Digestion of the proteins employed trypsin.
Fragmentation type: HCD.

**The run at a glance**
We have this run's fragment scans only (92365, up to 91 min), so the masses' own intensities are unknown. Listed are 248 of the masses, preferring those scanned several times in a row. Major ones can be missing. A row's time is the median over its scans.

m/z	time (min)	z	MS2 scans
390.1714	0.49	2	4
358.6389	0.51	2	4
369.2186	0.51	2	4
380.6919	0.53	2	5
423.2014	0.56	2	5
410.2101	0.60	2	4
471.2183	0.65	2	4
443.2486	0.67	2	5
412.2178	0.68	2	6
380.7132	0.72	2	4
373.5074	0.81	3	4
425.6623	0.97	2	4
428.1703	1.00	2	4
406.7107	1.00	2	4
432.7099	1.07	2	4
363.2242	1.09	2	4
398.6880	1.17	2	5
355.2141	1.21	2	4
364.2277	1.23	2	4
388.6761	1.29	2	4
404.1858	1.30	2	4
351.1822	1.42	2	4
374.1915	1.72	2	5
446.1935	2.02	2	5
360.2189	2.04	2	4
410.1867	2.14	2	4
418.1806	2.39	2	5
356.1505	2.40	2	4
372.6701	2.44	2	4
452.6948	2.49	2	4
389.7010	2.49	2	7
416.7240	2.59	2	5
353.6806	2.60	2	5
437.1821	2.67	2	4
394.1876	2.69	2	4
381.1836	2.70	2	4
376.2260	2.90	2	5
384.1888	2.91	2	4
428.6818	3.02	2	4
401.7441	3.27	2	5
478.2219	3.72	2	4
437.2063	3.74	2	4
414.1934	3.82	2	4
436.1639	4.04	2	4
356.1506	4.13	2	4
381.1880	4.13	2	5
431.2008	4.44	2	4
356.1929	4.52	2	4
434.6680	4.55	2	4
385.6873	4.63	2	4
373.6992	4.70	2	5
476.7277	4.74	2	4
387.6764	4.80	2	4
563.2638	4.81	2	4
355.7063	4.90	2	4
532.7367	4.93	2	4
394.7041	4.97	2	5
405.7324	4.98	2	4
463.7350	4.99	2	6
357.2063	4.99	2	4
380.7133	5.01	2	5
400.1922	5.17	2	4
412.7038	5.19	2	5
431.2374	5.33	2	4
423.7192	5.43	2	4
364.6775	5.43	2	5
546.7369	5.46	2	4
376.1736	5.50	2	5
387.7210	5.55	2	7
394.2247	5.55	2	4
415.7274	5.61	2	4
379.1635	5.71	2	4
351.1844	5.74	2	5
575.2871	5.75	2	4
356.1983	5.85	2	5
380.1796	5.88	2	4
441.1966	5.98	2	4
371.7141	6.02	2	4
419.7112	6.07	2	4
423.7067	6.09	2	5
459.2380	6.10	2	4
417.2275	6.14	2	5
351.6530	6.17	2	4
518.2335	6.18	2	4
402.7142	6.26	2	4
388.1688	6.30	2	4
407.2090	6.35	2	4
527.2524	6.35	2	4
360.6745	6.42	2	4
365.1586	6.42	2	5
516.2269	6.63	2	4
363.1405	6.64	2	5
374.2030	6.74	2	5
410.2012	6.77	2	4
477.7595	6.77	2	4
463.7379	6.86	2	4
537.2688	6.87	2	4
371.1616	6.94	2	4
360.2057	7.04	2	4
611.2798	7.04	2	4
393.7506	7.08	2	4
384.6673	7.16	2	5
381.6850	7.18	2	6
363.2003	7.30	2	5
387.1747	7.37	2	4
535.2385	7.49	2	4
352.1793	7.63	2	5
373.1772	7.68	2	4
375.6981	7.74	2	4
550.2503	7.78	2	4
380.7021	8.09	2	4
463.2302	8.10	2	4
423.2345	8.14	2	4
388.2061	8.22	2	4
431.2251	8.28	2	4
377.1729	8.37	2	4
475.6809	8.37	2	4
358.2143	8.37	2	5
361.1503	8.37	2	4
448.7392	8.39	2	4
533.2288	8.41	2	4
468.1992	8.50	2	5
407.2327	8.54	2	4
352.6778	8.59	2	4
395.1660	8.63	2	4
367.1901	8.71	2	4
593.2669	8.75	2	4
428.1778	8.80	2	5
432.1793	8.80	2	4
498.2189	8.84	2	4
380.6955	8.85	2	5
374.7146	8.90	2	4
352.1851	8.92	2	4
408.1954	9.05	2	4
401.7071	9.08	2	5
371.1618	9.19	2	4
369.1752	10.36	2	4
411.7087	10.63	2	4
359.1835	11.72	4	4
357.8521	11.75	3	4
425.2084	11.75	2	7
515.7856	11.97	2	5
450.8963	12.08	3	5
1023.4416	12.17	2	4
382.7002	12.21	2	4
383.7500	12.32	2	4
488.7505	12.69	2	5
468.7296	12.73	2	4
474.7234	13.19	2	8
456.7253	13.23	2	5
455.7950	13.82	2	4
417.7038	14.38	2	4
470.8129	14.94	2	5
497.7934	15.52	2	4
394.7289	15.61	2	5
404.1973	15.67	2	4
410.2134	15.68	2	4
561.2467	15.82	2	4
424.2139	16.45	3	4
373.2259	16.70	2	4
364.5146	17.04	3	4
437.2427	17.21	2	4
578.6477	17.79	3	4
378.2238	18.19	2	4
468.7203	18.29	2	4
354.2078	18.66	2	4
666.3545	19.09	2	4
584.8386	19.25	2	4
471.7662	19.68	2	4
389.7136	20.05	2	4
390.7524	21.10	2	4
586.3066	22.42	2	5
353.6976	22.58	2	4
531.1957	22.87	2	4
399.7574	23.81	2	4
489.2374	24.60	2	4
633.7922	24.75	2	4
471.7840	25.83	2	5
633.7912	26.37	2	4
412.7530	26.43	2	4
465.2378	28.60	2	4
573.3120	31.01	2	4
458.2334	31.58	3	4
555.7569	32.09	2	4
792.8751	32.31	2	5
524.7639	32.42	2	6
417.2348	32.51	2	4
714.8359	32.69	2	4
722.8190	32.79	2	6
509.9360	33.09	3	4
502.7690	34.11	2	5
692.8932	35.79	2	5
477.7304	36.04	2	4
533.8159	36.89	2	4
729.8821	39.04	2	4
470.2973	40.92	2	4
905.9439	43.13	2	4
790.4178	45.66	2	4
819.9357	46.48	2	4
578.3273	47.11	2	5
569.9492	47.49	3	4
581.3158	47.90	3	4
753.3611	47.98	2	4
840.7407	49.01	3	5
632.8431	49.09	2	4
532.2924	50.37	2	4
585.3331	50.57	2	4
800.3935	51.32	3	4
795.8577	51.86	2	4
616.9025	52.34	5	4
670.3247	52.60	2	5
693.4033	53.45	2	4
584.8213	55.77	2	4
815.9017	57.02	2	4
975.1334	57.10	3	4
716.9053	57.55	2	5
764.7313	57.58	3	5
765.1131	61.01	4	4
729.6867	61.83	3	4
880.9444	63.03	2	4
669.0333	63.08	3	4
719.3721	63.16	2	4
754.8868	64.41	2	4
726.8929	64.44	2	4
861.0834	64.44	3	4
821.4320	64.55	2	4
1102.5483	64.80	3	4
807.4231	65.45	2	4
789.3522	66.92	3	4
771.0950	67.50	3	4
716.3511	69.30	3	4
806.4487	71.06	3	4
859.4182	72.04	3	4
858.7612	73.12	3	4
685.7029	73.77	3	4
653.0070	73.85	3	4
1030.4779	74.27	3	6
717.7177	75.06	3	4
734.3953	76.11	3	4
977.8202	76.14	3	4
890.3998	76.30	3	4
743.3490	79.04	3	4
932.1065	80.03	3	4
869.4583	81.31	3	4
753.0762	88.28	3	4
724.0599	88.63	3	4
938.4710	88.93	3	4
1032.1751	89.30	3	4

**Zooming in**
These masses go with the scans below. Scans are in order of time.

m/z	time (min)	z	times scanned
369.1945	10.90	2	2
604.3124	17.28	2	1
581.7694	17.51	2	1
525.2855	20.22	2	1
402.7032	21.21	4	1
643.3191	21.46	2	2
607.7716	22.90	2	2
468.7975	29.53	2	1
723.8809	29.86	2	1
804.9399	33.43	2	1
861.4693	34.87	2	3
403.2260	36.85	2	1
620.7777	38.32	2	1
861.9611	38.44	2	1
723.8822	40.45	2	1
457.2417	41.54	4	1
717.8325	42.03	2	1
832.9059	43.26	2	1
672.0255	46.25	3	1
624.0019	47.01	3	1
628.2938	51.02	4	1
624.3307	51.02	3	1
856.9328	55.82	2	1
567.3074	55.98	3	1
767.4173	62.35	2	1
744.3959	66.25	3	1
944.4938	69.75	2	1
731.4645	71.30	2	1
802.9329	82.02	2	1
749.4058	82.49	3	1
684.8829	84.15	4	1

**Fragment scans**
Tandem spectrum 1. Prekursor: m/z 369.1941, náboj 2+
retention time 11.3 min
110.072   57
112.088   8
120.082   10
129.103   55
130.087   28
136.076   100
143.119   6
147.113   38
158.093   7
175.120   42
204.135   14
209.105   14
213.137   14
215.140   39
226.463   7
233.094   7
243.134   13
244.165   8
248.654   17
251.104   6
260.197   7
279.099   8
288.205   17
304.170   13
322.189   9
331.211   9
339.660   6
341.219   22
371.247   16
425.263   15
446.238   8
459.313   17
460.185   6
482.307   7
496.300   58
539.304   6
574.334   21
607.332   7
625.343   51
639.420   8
Peak identities: -
Peptide: unknown

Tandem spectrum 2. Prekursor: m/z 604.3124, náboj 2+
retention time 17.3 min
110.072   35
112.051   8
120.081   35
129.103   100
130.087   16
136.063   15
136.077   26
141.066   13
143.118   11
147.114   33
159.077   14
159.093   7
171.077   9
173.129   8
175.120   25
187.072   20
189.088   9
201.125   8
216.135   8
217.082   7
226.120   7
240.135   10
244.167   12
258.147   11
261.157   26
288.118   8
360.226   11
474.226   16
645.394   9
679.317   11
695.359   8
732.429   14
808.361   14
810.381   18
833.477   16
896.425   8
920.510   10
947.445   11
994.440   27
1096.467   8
Peak identities: 147.114: y1 | 261.157: y2 | 360.226: y3 | 645.394: y6 | 732.429: y7 | 833.477: y8 | 920.510: y9 | 187.072: b2 | 288.118: b3 | 129.103: y1-H2O | 130.087: y1-NH3 | 159.077: a2
Peptide: ADTSTSTALVNK (prob. 0.99)

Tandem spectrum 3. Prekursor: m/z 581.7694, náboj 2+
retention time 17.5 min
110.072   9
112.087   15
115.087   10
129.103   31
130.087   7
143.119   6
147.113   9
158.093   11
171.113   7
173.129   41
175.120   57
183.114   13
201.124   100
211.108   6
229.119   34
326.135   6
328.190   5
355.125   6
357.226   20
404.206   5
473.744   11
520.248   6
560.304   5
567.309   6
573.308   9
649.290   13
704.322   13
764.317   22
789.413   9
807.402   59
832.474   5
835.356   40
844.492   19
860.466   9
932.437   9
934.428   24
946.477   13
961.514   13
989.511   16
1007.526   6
Peak identities: -
Peptide: unassigned

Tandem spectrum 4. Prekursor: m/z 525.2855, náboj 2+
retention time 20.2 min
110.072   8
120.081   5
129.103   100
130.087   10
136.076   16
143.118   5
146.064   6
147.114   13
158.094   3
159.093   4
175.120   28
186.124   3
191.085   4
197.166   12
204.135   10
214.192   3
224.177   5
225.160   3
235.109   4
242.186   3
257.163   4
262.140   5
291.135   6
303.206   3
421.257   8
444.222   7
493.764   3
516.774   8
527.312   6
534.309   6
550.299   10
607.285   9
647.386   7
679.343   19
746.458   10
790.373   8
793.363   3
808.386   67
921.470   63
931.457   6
Peak identities: 175.120: y1 | 421.257: y3 | 550.299: y4 | 679.343: y5 | 808.386: y6 | 921.470: y7 | 242.186: b2 | 158.094: y1-NH3 | 257.163: y2-NH3 | 790.373: y6-H2O | 224.177: b2-H2O | 225.160: b2-NH3 | 214.192: a2 | 516.774: p-NH3++ | 120.081: Imm-F
Peptide: KLEEEFVR (prob. 0.99)

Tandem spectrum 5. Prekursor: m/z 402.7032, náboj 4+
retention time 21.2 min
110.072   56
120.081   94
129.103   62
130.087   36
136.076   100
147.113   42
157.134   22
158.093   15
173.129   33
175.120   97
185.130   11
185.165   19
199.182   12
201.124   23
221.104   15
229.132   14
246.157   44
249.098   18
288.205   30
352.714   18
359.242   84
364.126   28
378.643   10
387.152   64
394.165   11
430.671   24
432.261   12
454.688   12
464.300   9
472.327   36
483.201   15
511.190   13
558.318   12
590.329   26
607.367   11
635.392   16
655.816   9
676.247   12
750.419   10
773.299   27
Peak identities: 175.120: y1 | 246.157: y2 | 359.242: y3 | 472.327: y4 | 635.392: y5 | 750.419: y6 | 655.816: y11++ | 201.124: b2 | 158.093: y1-NH3 | 229.132: y2-NH3 | 173.129: a2 | 157.134: int. LA-CO | 185.130: int. LA | 110.072: Imm-H | 136.076: Imm-Y
Peptide: ISPGHDHNDYLLAR (prob. 0.99)

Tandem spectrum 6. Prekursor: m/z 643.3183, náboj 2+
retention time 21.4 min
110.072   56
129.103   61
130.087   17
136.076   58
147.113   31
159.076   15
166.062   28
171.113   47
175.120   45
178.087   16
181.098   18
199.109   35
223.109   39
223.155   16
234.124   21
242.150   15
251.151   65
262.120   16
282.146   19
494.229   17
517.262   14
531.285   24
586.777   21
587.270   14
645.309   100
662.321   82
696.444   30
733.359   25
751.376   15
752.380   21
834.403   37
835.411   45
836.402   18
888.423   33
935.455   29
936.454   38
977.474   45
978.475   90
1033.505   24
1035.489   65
Peak identities: 175.120: y1 | 531.285: y5 | 888.423: y8 | 1035.489: y9 | 586.777: y10++ | 251.151: b2 | 223.155: a2 | 110.072: Imm-H
Peptide: LHFNQDGDAIR (prob. 0.99)

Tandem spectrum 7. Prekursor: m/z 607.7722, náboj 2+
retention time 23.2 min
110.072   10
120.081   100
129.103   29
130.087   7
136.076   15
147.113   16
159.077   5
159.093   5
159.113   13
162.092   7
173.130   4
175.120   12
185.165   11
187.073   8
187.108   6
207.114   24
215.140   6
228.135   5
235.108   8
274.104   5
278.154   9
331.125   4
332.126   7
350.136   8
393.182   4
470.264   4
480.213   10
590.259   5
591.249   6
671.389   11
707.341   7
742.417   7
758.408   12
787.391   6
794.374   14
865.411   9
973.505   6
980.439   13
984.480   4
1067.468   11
Peak identities: 147.113: y1 | 278.154: y2 | 393.182: y3 | 480.213: y4 | 707.341: y6 | 794.374: y7 | 865.411: y8 | 980.439: y9 | 1067.468: y10 | 235.108: b2 | 350.136: b3 | 129.103: y1-H2O | 130.087: y1-NH3 | 590.259: y5-H2O | 591.249: y5-NH3 | 332.126: b3-H2O | 207.114: a2 | 159.077: int. AS | 159.113: int. SV-CO | 187.073: int. DA | 187.108: int. SV | 228.135: int. VQ | 274.104: int. SDA | 331.125: int. QSD | 120.081: Imm-F
Peptide: FSDASVQSDMK (prob. 0.99)

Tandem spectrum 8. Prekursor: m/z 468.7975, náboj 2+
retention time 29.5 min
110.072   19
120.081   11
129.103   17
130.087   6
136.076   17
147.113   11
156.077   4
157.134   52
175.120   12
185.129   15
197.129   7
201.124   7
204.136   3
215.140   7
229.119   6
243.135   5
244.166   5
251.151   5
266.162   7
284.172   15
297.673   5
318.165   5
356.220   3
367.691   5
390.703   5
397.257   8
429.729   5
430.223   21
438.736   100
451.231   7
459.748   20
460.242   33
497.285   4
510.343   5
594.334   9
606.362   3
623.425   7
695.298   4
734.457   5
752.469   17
Peak identities: 147.113: y1 | 284.172: y2 | 397.257: y3 | 510.343: y4 | 623.425: y5 | 752.469: y6 | 185.129: b2 | 129.103: y1-H2O | 130.087: y1-NH3 | 266.162: y2-H2O | 734.457: y6-H2O | 157.134: a2 | 356.220: int. IEL | 110.072: Imm-H
Peptide: AIELILHK (prob. 0.99)

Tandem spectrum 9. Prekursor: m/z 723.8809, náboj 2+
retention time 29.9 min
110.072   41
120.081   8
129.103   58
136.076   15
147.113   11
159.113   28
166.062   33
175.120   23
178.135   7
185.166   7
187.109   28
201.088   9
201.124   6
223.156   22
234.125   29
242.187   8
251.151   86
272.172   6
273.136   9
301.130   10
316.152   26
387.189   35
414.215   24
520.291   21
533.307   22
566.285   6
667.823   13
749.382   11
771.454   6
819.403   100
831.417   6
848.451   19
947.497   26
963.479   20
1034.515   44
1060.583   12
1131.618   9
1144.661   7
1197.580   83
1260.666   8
Peak identities: 175.120: y1 | 272.172: y2 | 520.291: y4 | 819.403: y7 | 947.497: y8 | 1060.583: y9 | 1131.618: y10 | 1260.666: y11 | 187.109: b2 | 316.152: b3 | 387.189: b4 | 159.113: a2 | 120.081: Imm-F
Peptide: SVEALKPSDTFPR (prob. 0.99)

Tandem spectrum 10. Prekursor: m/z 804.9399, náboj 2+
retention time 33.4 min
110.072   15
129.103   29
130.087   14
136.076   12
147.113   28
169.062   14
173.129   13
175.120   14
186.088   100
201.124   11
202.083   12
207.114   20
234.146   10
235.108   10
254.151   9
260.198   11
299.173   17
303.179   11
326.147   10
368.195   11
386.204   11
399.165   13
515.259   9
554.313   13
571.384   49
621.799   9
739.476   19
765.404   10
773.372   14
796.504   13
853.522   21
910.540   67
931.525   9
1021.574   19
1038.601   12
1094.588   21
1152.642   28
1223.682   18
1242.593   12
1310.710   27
Peak identities: 147.113: y1 | 260.198: y2 | 571.384: y5 | 739.476: y7 | 796.504: y8 | 853.522: y9 | 910.540: y10 | 1038.601: y11 | 1152.642: y12 | 1223.682: y13 | 1310.710: y14 | 299.173: b3 | 386.204: b4 | 129.103: y1-H2O | 130.087: y1-NH3 | 1021.574: y11-NH3 | 368.195: b4-H2O | 186.088: int. AN
Peptide: AQVSANQGGGPAPTLIK (prob. 0.99)

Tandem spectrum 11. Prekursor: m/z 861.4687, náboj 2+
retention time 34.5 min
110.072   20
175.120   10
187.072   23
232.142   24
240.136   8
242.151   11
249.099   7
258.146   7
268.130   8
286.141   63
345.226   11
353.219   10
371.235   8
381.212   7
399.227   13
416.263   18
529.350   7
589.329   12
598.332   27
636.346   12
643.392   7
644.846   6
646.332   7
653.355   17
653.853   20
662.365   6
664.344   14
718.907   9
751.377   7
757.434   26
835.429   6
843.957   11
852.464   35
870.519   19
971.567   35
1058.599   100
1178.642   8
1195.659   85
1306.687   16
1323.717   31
Peak identities: 175.120: y1 | 232.142: y2 | 345.226: y3 | 416.263: y4 | 529.350: y5 | 643.392: y6 | 757.434: y7 | 870.519: y8 | 971.567: y9 | 1058.599: y10 | 1195.659: y11 | 598.332: y11++ | 1323.717: y12 | 662.365: y12++ | 718.907: y13++ | 187.072: b2 | 286.141: b3 | 399.227: b4 | 664.344: b6 | 751.377: b7 | 1306.687: b12 | 1178.642: y11-NH3 | 589.329: y11-H2O++ | 653.355: y12-H2O++ | 268.130: b3-H2O | 381.212: b4-H2O | 646.332: b6-H2O | 258.146: a3 | 636.346: a6 | 852.464: p-H2O++ | 242.151: int. IQ | 110.072: Imm-H | 653.853: y12-H2O++ M+1
Peptide: EGVIQHSTINNLAIGR (prob. 0.99)

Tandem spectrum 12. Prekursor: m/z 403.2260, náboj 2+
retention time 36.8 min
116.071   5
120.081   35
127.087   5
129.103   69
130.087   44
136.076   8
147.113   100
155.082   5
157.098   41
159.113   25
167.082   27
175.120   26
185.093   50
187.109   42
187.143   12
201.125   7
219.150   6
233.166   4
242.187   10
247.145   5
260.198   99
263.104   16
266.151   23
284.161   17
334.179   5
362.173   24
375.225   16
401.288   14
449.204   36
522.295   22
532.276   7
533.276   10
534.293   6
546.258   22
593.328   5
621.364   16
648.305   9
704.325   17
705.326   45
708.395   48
Peak identities: 147.113: y1 | 260.198: y2 | 375.225: y3 | 522.295: y4 | 621.364: y5 | 708.395: y6 | 185.093: b2 | 284.161: b3 | 546.258: b5 | 129.103: y1-H2O | 130.087: y1-NH3 | 242.187: y2-H2O | 167.082: b2-H2O | 266.151: b3-H2O | 157.098: a2 | 159.113: int. SV-CO | 187.109: int. SV | 219.150: int. VF-CO | 247.145: int. VF | 263.104: int. FD | 334.179: int. SVF | 362.173: int. VFD | 449.204: int. SVFD | 120.081: Imm-F
Peptide: PSVFDIK (prob. 0.99)

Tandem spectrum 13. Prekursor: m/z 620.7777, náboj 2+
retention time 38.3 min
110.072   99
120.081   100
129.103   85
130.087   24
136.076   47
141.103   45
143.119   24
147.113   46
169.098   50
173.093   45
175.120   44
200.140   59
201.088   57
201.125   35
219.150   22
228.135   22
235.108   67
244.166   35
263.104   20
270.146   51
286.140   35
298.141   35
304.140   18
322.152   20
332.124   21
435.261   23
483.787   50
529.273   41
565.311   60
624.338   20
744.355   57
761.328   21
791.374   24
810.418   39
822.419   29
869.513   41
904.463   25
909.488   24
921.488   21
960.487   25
Peak identities: 147.113: y1 | 744.355: y6 | 263.104: b2 | 129.103: y1-H2O | 130.087: y1-NH3 | 332.124: b3-H2O | 235.108: a2 | 120.081: Imm-F
Peptide: DFSFPNQEEK (prob. 0.90)

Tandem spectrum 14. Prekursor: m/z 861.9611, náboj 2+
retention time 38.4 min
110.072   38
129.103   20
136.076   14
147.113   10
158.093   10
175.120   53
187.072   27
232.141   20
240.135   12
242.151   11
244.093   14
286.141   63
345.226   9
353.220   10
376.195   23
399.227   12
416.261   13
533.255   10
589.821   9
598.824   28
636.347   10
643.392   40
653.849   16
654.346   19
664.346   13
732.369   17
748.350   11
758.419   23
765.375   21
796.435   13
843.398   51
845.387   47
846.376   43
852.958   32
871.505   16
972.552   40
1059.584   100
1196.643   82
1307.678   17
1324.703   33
Against scan 11, the neutral mass is about 0.98 Da heavier. Recurring here: scan 11's b3, b4, b6, y1, y2, y3, y4 and y6. Shifted by that mass: scan 11's y7 to 758.419, y8 to 871.505, y9 to 972.552, y10 to 1059.584, y11 to 1196.643.
Peak identities: 175.120: y1 | 232.141: y2 | 345.226: y3 | 416.261: y4 | 643.392: y6 | 758.419: y7 | 871.505: y8 | 972.552: y9 | 1059.584: y10 | 1196.643: y11 | 598.824: y11++ | 1324.703: y12 | 187.072: b2 | 286.141: b3 | 399.227: b4 | 664.346: b6 | 158.093: y1-NH3 | 589.821: y11-H2O++ | 653.849: y12-H2O++ | 636.347: a6 | 852.958: p-H2O++ | 242.151: int. IQ | 110.072: Imm-H | 654.346: y12-H2O++ M+1
Peptide: EGVIQHSTIN(deam)NLAIGR (prob. 0.98)

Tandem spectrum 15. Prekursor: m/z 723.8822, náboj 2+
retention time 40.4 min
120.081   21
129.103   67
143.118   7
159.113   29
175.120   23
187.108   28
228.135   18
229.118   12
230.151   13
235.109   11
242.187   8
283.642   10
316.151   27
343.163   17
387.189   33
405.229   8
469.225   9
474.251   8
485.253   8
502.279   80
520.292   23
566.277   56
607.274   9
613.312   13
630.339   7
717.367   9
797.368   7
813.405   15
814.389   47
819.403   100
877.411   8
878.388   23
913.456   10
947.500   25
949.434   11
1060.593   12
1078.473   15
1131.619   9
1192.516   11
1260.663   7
The same precursor as scan 9, but 11 min later. The peaks in common include scan 9's b3, b4, y1, y4, y7, y8, y10 and y11.
Peak identities: 175.120: y1 | 520.292: y4 | 819.403: y7 | 947.500: y8 | 474.251: y8++ | 1131.619: y10 | 1260.663: y11 | 187.108: b2 | 316.151: b3 | 387.189: b4 | 502.279: y4-H2O | 159.113: a2 | 229.118: int. VE | 242.187: int. LK | 120.081: Imm-F
Peptide: SVEALKPSDTFPR (prob. 0.99)

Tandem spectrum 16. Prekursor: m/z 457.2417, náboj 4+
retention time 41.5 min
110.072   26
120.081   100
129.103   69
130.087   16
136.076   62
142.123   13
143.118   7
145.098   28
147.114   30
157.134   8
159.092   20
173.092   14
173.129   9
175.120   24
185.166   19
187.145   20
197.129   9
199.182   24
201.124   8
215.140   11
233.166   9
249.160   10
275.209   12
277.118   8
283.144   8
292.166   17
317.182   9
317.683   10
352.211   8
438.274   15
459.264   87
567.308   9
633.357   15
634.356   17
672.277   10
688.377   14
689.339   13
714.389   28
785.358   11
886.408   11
Peak identities: 147.114: y1 | 275.209: y2 | 438.274: y3 | 714.389: y5 | 215.140: b2 | 886.408: b8 | 129.103: y1-H2O | 130.087: y1-NH3 | 197.129: b2-H2O | 187.145: a2 | 145.098: int. TA-CO | 173.092: int. TA | 277.118: int. FE | 292.166: int. YK | 110.072: Imm-H | 120.081: Imm-F | 136.076: Imm-Y
Peptide: LTAFDHSNLLFEYKK (prob. 0.99)

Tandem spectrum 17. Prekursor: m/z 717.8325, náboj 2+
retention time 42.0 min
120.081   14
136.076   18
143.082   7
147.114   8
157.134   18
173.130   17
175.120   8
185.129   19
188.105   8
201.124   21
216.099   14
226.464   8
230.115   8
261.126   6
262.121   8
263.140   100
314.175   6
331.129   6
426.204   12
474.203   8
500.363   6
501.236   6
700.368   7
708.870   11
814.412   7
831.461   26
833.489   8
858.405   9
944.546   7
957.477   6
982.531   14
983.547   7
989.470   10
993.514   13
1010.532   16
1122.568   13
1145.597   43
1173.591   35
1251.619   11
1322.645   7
Peak identities: 147.114: y1 | 858.405: y8 | 957.477: y9 | 216.099: b2 | 331.129: b3 | 188.105: a2 | 120.081: Imm-F | 136.076: Imm-Y
Peptide: NTDFVAYSGEGFK (prob. 0.90)

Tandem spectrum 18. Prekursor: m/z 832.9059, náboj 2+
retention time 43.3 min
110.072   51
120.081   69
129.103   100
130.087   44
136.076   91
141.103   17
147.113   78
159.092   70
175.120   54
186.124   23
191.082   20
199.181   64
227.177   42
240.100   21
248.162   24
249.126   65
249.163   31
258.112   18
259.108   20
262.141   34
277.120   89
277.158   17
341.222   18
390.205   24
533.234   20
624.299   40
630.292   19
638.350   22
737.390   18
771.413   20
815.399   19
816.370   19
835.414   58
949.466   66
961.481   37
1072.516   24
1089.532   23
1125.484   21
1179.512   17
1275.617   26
Peak identities: 147.113: y1 | 248.162: y2 | 638.350: y6 | 961.481: y9 | 1089.532: y10 | 1275.617: y11 | 277.120: b2 | 390.205: b3 | 129.103: y1-H2O | 130.087: y1-NH3 | 815.399: y8-NH3 | 1072.516: y10-NH3 | 259.108: b2-H2O | 816.370: b6-NH3 | 249.126: a2 | 240.100: int. QE-H2O | 258.112: int. QE | 110.072: Imm-H | 120.081: Imm-F | 159.092: Imm-W
Peptide: EFLWQEGHTAFATK (prob. 0.99)

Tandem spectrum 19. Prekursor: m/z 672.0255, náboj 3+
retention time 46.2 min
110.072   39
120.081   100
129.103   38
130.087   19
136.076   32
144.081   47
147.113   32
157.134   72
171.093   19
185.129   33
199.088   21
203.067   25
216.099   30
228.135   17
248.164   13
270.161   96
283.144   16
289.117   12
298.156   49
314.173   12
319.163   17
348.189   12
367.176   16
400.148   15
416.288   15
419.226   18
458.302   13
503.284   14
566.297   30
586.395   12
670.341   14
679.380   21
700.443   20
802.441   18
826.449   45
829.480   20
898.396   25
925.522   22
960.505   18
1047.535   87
Peak identities: 147.113: y1 | 416.288: y4 | 586.395: y6 | 700.443: y7 | 829.480: y8 | 185.129: b2 | 129.103: y1-H2O | 130.087: y1-NH3 | 157.134: a2 | 228.135: int. GIG | 367.176: int. SAAH | 110.072: Imm-H | 120.081: Imm-F
Peptide: AISAAHVEATSFENGIGLVK (prob. 0.90)

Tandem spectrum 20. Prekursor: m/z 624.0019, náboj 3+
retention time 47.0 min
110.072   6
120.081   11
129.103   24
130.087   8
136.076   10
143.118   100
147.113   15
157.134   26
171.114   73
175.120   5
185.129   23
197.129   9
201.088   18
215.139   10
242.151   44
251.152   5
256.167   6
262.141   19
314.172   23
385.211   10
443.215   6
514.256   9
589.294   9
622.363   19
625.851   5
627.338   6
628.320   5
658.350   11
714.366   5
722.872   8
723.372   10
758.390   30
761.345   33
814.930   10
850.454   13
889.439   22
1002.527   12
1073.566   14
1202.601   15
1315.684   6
Peak identities: 147.113: y1 | 262.141: y2 | 589.294: y5 | 761.345: y7 | 889.439: y8 | 1002.527: y9 | 1073.566: y10 | 1202.601: y11 | 1315.684: y12 | 658.350: y12++ | 722.872: y13++ | 758.390: y14++ | 814.930: y15++ | 850.454: y16++ | 171.114: b2 | 242.151: b3 | 129.103: y1-H2O | 130.087: y1-NH3 | 143.118: a2 | 157.134: int. LA-CO | 185.129: int. LA | 201.088: int. AE | 256.167: int. ALA | 314.172: int. LAE | 385.211: int. ALAE | 443.215: int. AEIE | 723.372: y13++ M+1
Peptide: GLALAEIEALKGDNNVDK (prob. 0.99)

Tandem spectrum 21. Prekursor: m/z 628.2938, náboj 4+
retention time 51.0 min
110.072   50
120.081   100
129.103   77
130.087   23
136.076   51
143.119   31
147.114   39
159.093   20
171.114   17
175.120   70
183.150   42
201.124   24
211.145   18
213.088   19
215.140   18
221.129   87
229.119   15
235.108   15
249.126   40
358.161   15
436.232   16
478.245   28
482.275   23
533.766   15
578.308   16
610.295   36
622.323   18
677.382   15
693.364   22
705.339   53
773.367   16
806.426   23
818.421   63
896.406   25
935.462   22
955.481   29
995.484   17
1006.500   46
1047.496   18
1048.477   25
Peak identities: 175.120: y1 | 610.295: y9++ | 896.406: y14++ | 120.081: Imm-F | 159.093: Imm-W
Peptide: GGLDFTKDDENVNS(-h2o)QPFM(ox)RWR (prob. 0.15); alternatively GGLDFTKDDENVNS(-h2o)QPFMRW(ox)R (prob. 0.05)
These differ only in where the modification sits.

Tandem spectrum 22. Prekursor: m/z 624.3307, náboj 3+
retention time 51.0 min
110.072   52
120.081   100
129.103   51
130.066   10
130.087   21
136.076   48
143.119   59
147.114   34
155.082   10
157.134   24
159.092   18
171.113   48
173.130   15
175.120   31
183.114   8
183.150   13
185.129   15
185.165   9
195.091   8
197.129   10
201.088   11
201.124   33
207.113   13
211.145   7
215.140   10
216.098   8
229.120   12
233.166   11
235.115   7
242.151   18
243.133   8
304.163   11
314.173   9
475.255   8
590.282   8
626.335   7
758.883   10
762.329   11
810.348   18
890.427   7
Against scan 20, this peptide measures about 0.99 Da heavier. Recurring here: that scan's b2, b3 and y1. Moved by the same mass, divided by the ion's charge: that scan's y5 to 590.282, y7 to 762.329, y8 to 890.427, y14++ to 758.883.
Peak identities: 147.114: y1 | 475.255: y4 | 590.282: y5 | 762.329: y7 | 890.427: y8 | 758.883: y14++ | 171.113: b2 | 242.151: b3 | 129.103: y1-H2O | 130.087: y1-NH3 | 143.119: a2 | 314.173: int. LAE
Peptide: GLALAEIEALKGDN(deam)NVDK (prob. 0.80); alternatively GLALAEIEALKGDNN(deam)VDK (prob. 0.10)
These differ only in where the modification sits.

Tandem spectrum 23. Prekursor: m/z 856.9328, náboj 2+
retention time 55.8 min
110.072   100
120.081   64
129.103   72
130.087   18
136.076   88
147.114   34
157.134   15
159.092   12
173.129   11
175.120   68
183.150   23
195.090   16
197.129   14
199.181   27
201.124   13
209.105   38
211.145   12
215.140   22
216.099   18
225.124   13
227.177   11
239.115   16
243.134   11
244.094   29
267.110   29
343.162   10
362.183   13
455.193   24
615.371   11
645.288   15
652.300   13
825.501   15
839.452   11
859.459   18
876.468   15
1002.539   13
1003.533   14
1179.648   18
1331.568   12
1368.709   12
Peak identities: 147.114: y1 | 645.288: y5 | 267.110: b2 | 129.103: y1-H2O | 130.087: y1-NH3 | 362.183: b3-H2O | 239.115: a2 | 110.072: Imm-H | 136.076: Imm-Y
Peptide: HELLEYALVYGDYK (prob. 0.60)

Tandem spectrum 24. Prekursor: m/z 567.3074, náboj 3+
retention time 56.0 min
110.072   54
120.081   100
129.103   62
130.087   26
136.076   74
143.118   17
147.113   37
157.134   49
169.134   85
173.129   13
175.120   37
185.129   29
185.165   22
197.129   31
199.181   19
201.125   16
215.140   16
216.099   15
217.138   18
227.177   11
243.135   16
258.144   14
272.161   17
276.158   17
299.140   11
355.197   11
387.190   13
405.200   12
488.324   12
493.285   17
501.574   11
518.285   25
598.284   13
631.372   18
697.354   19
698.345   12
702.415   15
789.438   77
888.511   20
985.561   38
Peak identities: 147.113: y1 | 276.158: y2 | 405.200: y3 | 518.285: y4 | 631.372: y5 | 702.415: y6 | 789.438: y7 | 888.511: y8 | 985.561: y9 | 493.285: y9++ | 185.129: b2 | 129.103: y1-H2O | 130.087: y1-NH3 | 258.144: y2-H2O | 387.190: y3-H2O | 598.284: b6-H2O | 697.354: b7-H2O | 698.345: b7-NH3 | 157.134: a2 | 169.134: int. VP-CO | 197.129: int. VP | 199.181: int. LL-CO | 215.140: int. LE-CO | 216.099: int. NT | 227.177: int. LL | 243.135: int. LE | 272.161: int. SAL | 355.197: int. PVSA
Peptide: ALENTSVPVSALLEEK (prob. 0.99)

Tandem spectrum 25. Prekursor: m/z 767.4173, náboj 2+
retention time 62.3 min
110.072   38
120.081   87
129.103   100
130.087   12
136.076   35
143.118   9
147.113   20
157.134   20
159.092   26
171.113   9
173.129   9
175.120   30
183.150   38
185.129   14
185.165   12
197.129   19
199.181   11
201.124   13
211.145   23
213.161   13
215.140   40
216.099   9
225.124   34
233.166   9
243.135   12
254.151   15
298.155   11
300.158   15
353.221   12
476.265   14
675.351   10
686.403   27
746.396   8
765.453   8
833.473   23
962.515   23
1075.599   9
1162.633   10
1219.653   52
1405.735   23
Peak identities: 175.120: y1 | 476.265: y4 | 686.403: y6 | 833.473: y7 | 962.515: y8 | 1075.599: y9 | 1162.633: y10 | 1219.653: y11 | 1405.735: y12 | 298.155: b2-NH3 | 120.081: Imm-F | 159.092: Imm-W
Peptide: KWGSIEFPLPFGR (prob. 0.99)

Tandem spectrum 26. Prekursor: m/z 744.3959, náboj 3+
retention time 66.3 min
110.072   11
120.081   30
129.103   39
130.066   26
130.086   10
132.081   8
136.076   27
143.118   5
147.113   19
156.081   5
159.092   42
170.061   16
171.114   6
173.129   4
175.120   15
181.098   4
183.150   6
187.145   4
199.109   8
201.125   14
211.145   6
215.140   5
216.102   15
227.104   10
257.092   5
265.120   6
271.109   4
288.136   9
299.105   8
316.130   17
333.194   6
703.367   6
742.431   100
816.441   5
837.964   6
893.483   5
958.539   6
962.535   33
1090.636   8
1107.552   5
Peak identities: 147.113: y1 | 962.535: y9 | 1090.636: y10 | 837.964: y16++ | 958.539: y18++ | 316.130: b2 | 129.103: y1-H2O | 130.086: y1-NH3 | 893.483: y17-NH3++ | 288.136: a2 | 120.081: Imm-F | 159.092: Imm-W
Peptide: WELQGLDDALKPSQFSLGVK (prob. 0.90)

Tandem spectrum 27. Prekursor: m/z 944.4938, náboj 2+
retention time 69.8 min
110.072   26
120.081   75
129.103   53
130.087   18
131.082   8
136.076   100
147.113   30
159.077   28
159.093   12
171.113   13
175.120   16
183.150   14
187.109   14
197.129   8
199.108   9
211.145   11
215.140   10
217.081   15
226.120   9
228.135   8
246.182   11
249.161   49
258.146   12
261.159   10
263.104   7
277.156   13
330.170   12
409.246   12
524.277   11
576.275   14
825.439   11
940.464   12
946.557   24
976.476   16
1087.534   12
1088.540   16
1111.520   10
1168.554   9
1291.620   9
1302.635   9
Peak identities: 147.113: y1 | 246.182: y2 | 1291.620: y11 | 199.108: b2 | 129.103: y1-H2O | 130.087: y1-NH3 | 171.113: a2 | 120.081: Imm-F | 136.076: Imm-Y
Peptide: TPLATLGYEASYDIFVK (prob. 0.90)

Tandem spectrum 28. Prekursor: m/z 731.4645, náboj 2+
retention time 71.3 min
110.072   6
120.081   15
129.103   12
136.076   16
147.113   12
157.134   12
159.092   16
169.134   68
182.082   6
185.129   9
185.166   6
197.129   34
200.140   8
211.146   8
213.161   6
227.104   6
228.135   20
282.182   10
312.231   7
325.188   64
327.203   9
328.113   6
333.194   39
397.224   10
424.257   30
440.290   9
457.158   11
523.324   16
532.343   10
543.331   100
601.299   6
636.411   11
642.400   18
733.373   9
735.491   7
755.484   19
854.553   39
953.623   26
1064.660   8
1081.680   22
Peak identities: 147.113: y1 | 333.194: y2 | 543.331: y4 | 642.400: y5 | 755.484: y6 | 854.553: y7 | 953.623: y8 | 1081.680: y9 | 185.129: b2 | 282.182: b3 | 129.103: y1-H2O | 1064.660: y9-NH3 | 157.134: a2 | 169.134: int. PV-CO | 185.166: int. VI-CO | 197.129: int. PV | 200.140: int. VQ-CO | 211.146: int. PI | 213.161: int. VI | 228.135: int. VQ | 312.231: int. VVI | 325.188: int. PVQ | 327.203: int. VQV | 397.224: int. PIW | 424.257: int. PVQV | 440.290: int. QVVI | 523.324: int. PVQVV | 636.411: int. PVQVVI | 159.092: Imm-W
Peptide: LAPVQVVIVPIWK (prob. 0.99)

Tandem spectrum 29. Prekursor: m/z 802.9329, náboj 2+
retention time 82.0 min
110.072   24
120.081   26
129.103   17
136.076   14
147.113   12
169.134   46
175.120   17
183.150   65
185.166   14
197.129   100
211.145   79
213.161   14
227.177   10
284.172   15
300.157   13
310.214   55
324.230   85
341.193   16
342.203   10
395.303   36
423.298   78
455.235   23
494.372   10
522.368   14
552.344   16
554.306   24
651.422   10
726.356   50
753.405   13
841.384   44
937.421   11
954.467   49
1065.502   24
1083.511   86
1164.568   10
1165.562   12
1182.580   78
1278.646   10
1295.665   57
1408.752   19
Peak identities: 147.113: y1 | 1083.511: y9 | 1182.580: y10 | 1295.665: y11 | 1408.752: y12 | 753.405: y13++ | 197.129: b2 | 310.214: b3 | 423.298: b4 | 522.368: b5 | 129.103: y1-H2O | 1065.502: y9-H2O | 1164.568: y10-H2O | 1165.562: y10-NH3 | 1278.646: y11-NH3 | 169.134: a2 | 395.303: a4 | 494.372: a5 | 183.150: int. PI-CO | 185.166: int. IV-CO | 211.145: int. PI | 213.161: int. IV | 227.177: int. II | 324.230: int. PII | 136.076: Imm-Y
Peptide: VPIIVGWSNSYIEK (prob. 0.90)

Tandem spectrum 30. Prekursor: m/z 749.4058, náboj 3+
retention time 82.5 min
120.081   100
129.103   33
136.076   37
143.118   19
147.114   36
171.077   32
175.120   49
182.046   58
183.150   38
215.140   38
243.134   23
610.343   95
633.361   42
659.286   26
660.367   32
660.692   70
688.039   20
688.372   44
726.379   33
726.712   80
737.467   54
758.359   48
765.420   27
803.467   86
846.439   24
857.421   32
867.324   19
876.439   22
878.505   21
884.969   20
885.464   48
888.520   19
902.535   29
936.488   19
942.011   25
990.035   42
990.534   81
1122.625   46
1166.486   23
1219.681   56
Peak identities: 147.114: y1 | 765.420: y6 | 878.505: y7 | 1122.625: y9 | 1219.681: y10 | 610.343: y10++ | 243.134: b2 | 659.286: b6 | 758.359: b7 | 857.421: b8 | 129.103: y1-H2O | 215.140: a2 | 120.081: Imm-F | 136.076: Imm-Y
Peptide: LESDVDVVVAPPFLYIDQVK (prob. 0.60); alternatively LESDVDVVVAPPFIYIDQVK (prob. 0.25)
These differ only by I and L, which have the same mass.

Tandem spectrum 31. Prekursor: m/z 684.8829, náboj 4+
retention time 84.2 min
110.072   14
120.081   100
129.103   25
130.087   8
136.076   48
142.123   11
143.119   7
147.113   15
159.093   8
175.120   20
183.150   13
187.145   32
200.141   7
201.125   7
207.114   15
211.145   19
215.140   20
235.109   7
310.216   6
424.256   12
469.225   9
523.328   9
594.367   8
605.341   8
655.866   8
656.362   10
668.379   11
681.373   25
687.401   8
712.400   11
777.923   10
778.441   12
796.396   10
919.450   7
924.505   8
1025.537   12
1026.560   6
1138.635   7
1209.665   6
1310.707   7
Peak identities: 147.113: y1 | 681.373: y6 | 796.396: y7 | 924.505: y8 | 1025.537: y9 | 1138.635: y10 | 1209.665: y11 | 605.341: y11++ | 1310.707: y12 | 655.866: y12++ | 712.400: y13++ | 777.923: y14++ | 215.140: b2 | 129.103: y1-H2O | 130.087: y1-NH3 | 187.145: a2 | 183.150: int. PL-CO | 211.145: int. PL | 310.216: int. PLV | 424.256: int. PLVN | 523.328: int. PLVNV | 594.367: int. PLVNVA | 110.072: Imm-H | 120.081: Imm-F | 656.362: y12++ M+1
Peptide: LTPLVNVALNFMLTALTKDPNSHVK (prob. 0.90)

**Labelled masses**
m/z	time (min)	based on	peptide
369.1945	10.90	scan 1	unknown
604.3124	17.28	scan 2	ADTSTSTALVNK
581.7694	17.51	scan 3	unknown
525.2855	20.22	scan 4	KLEEEFVR
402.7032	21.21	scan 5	ISPGHDHNDYLLAR
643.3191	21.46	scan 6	LHFNQDGDAIR
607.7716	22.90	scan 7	FSDASVQSDMK
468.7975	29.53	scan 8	AIELILHK
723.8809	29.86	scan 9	SVEALKPSDTFPR
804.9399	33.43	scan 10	AQVSANQGGGPAPTLIK
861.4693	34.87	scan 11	EGVIQHSTINNLAIGR
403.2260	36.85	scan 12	PSVFDIK
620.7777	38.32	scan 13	DFSFPNQEEK
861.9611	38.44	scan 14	EGVIQHSTIN(deam)NLAIGR
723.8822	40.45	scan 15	SVEALKPSDTFPR
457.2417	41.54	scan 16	LTAFDHSNLLFEYKK
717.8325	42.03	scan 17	NTDFVAYSGEGFK
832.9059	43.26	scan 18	EFLWQEGHTAFATK
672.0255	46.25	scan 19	AISAAHVEATSFENGIGLVK
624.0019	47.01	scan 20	GLALAEIEALKGDNNVDK
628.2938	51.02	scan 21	GGLDFTKDDENVNS(-h2o)QPFM(ox)RWR (only a guess)
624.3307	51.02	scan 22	GLALAEIEALKGDN(deam)NVDK (site uncertain)
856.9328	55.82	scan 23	HELLEYALVYGDYK (uncertain)
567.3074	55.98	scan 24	ALENTSVPVSALLEEK
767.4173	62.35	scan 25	KWGSIEFPLPFGR
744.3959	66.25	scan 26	WELQGLDDALKPSQFSLGVK
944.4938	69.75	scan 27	TPLATLGYEASYDIFVK
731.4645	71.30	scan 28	LAPVQVVIVPIWK
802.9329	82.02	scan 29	VPIIVGWSNSYIEK
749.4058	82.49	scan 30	LESDVDVVVAPPFLYIDQVK (I or L uncertain)
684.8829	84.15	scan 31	LTPLVNVALNFMLTALTKDPNSHVK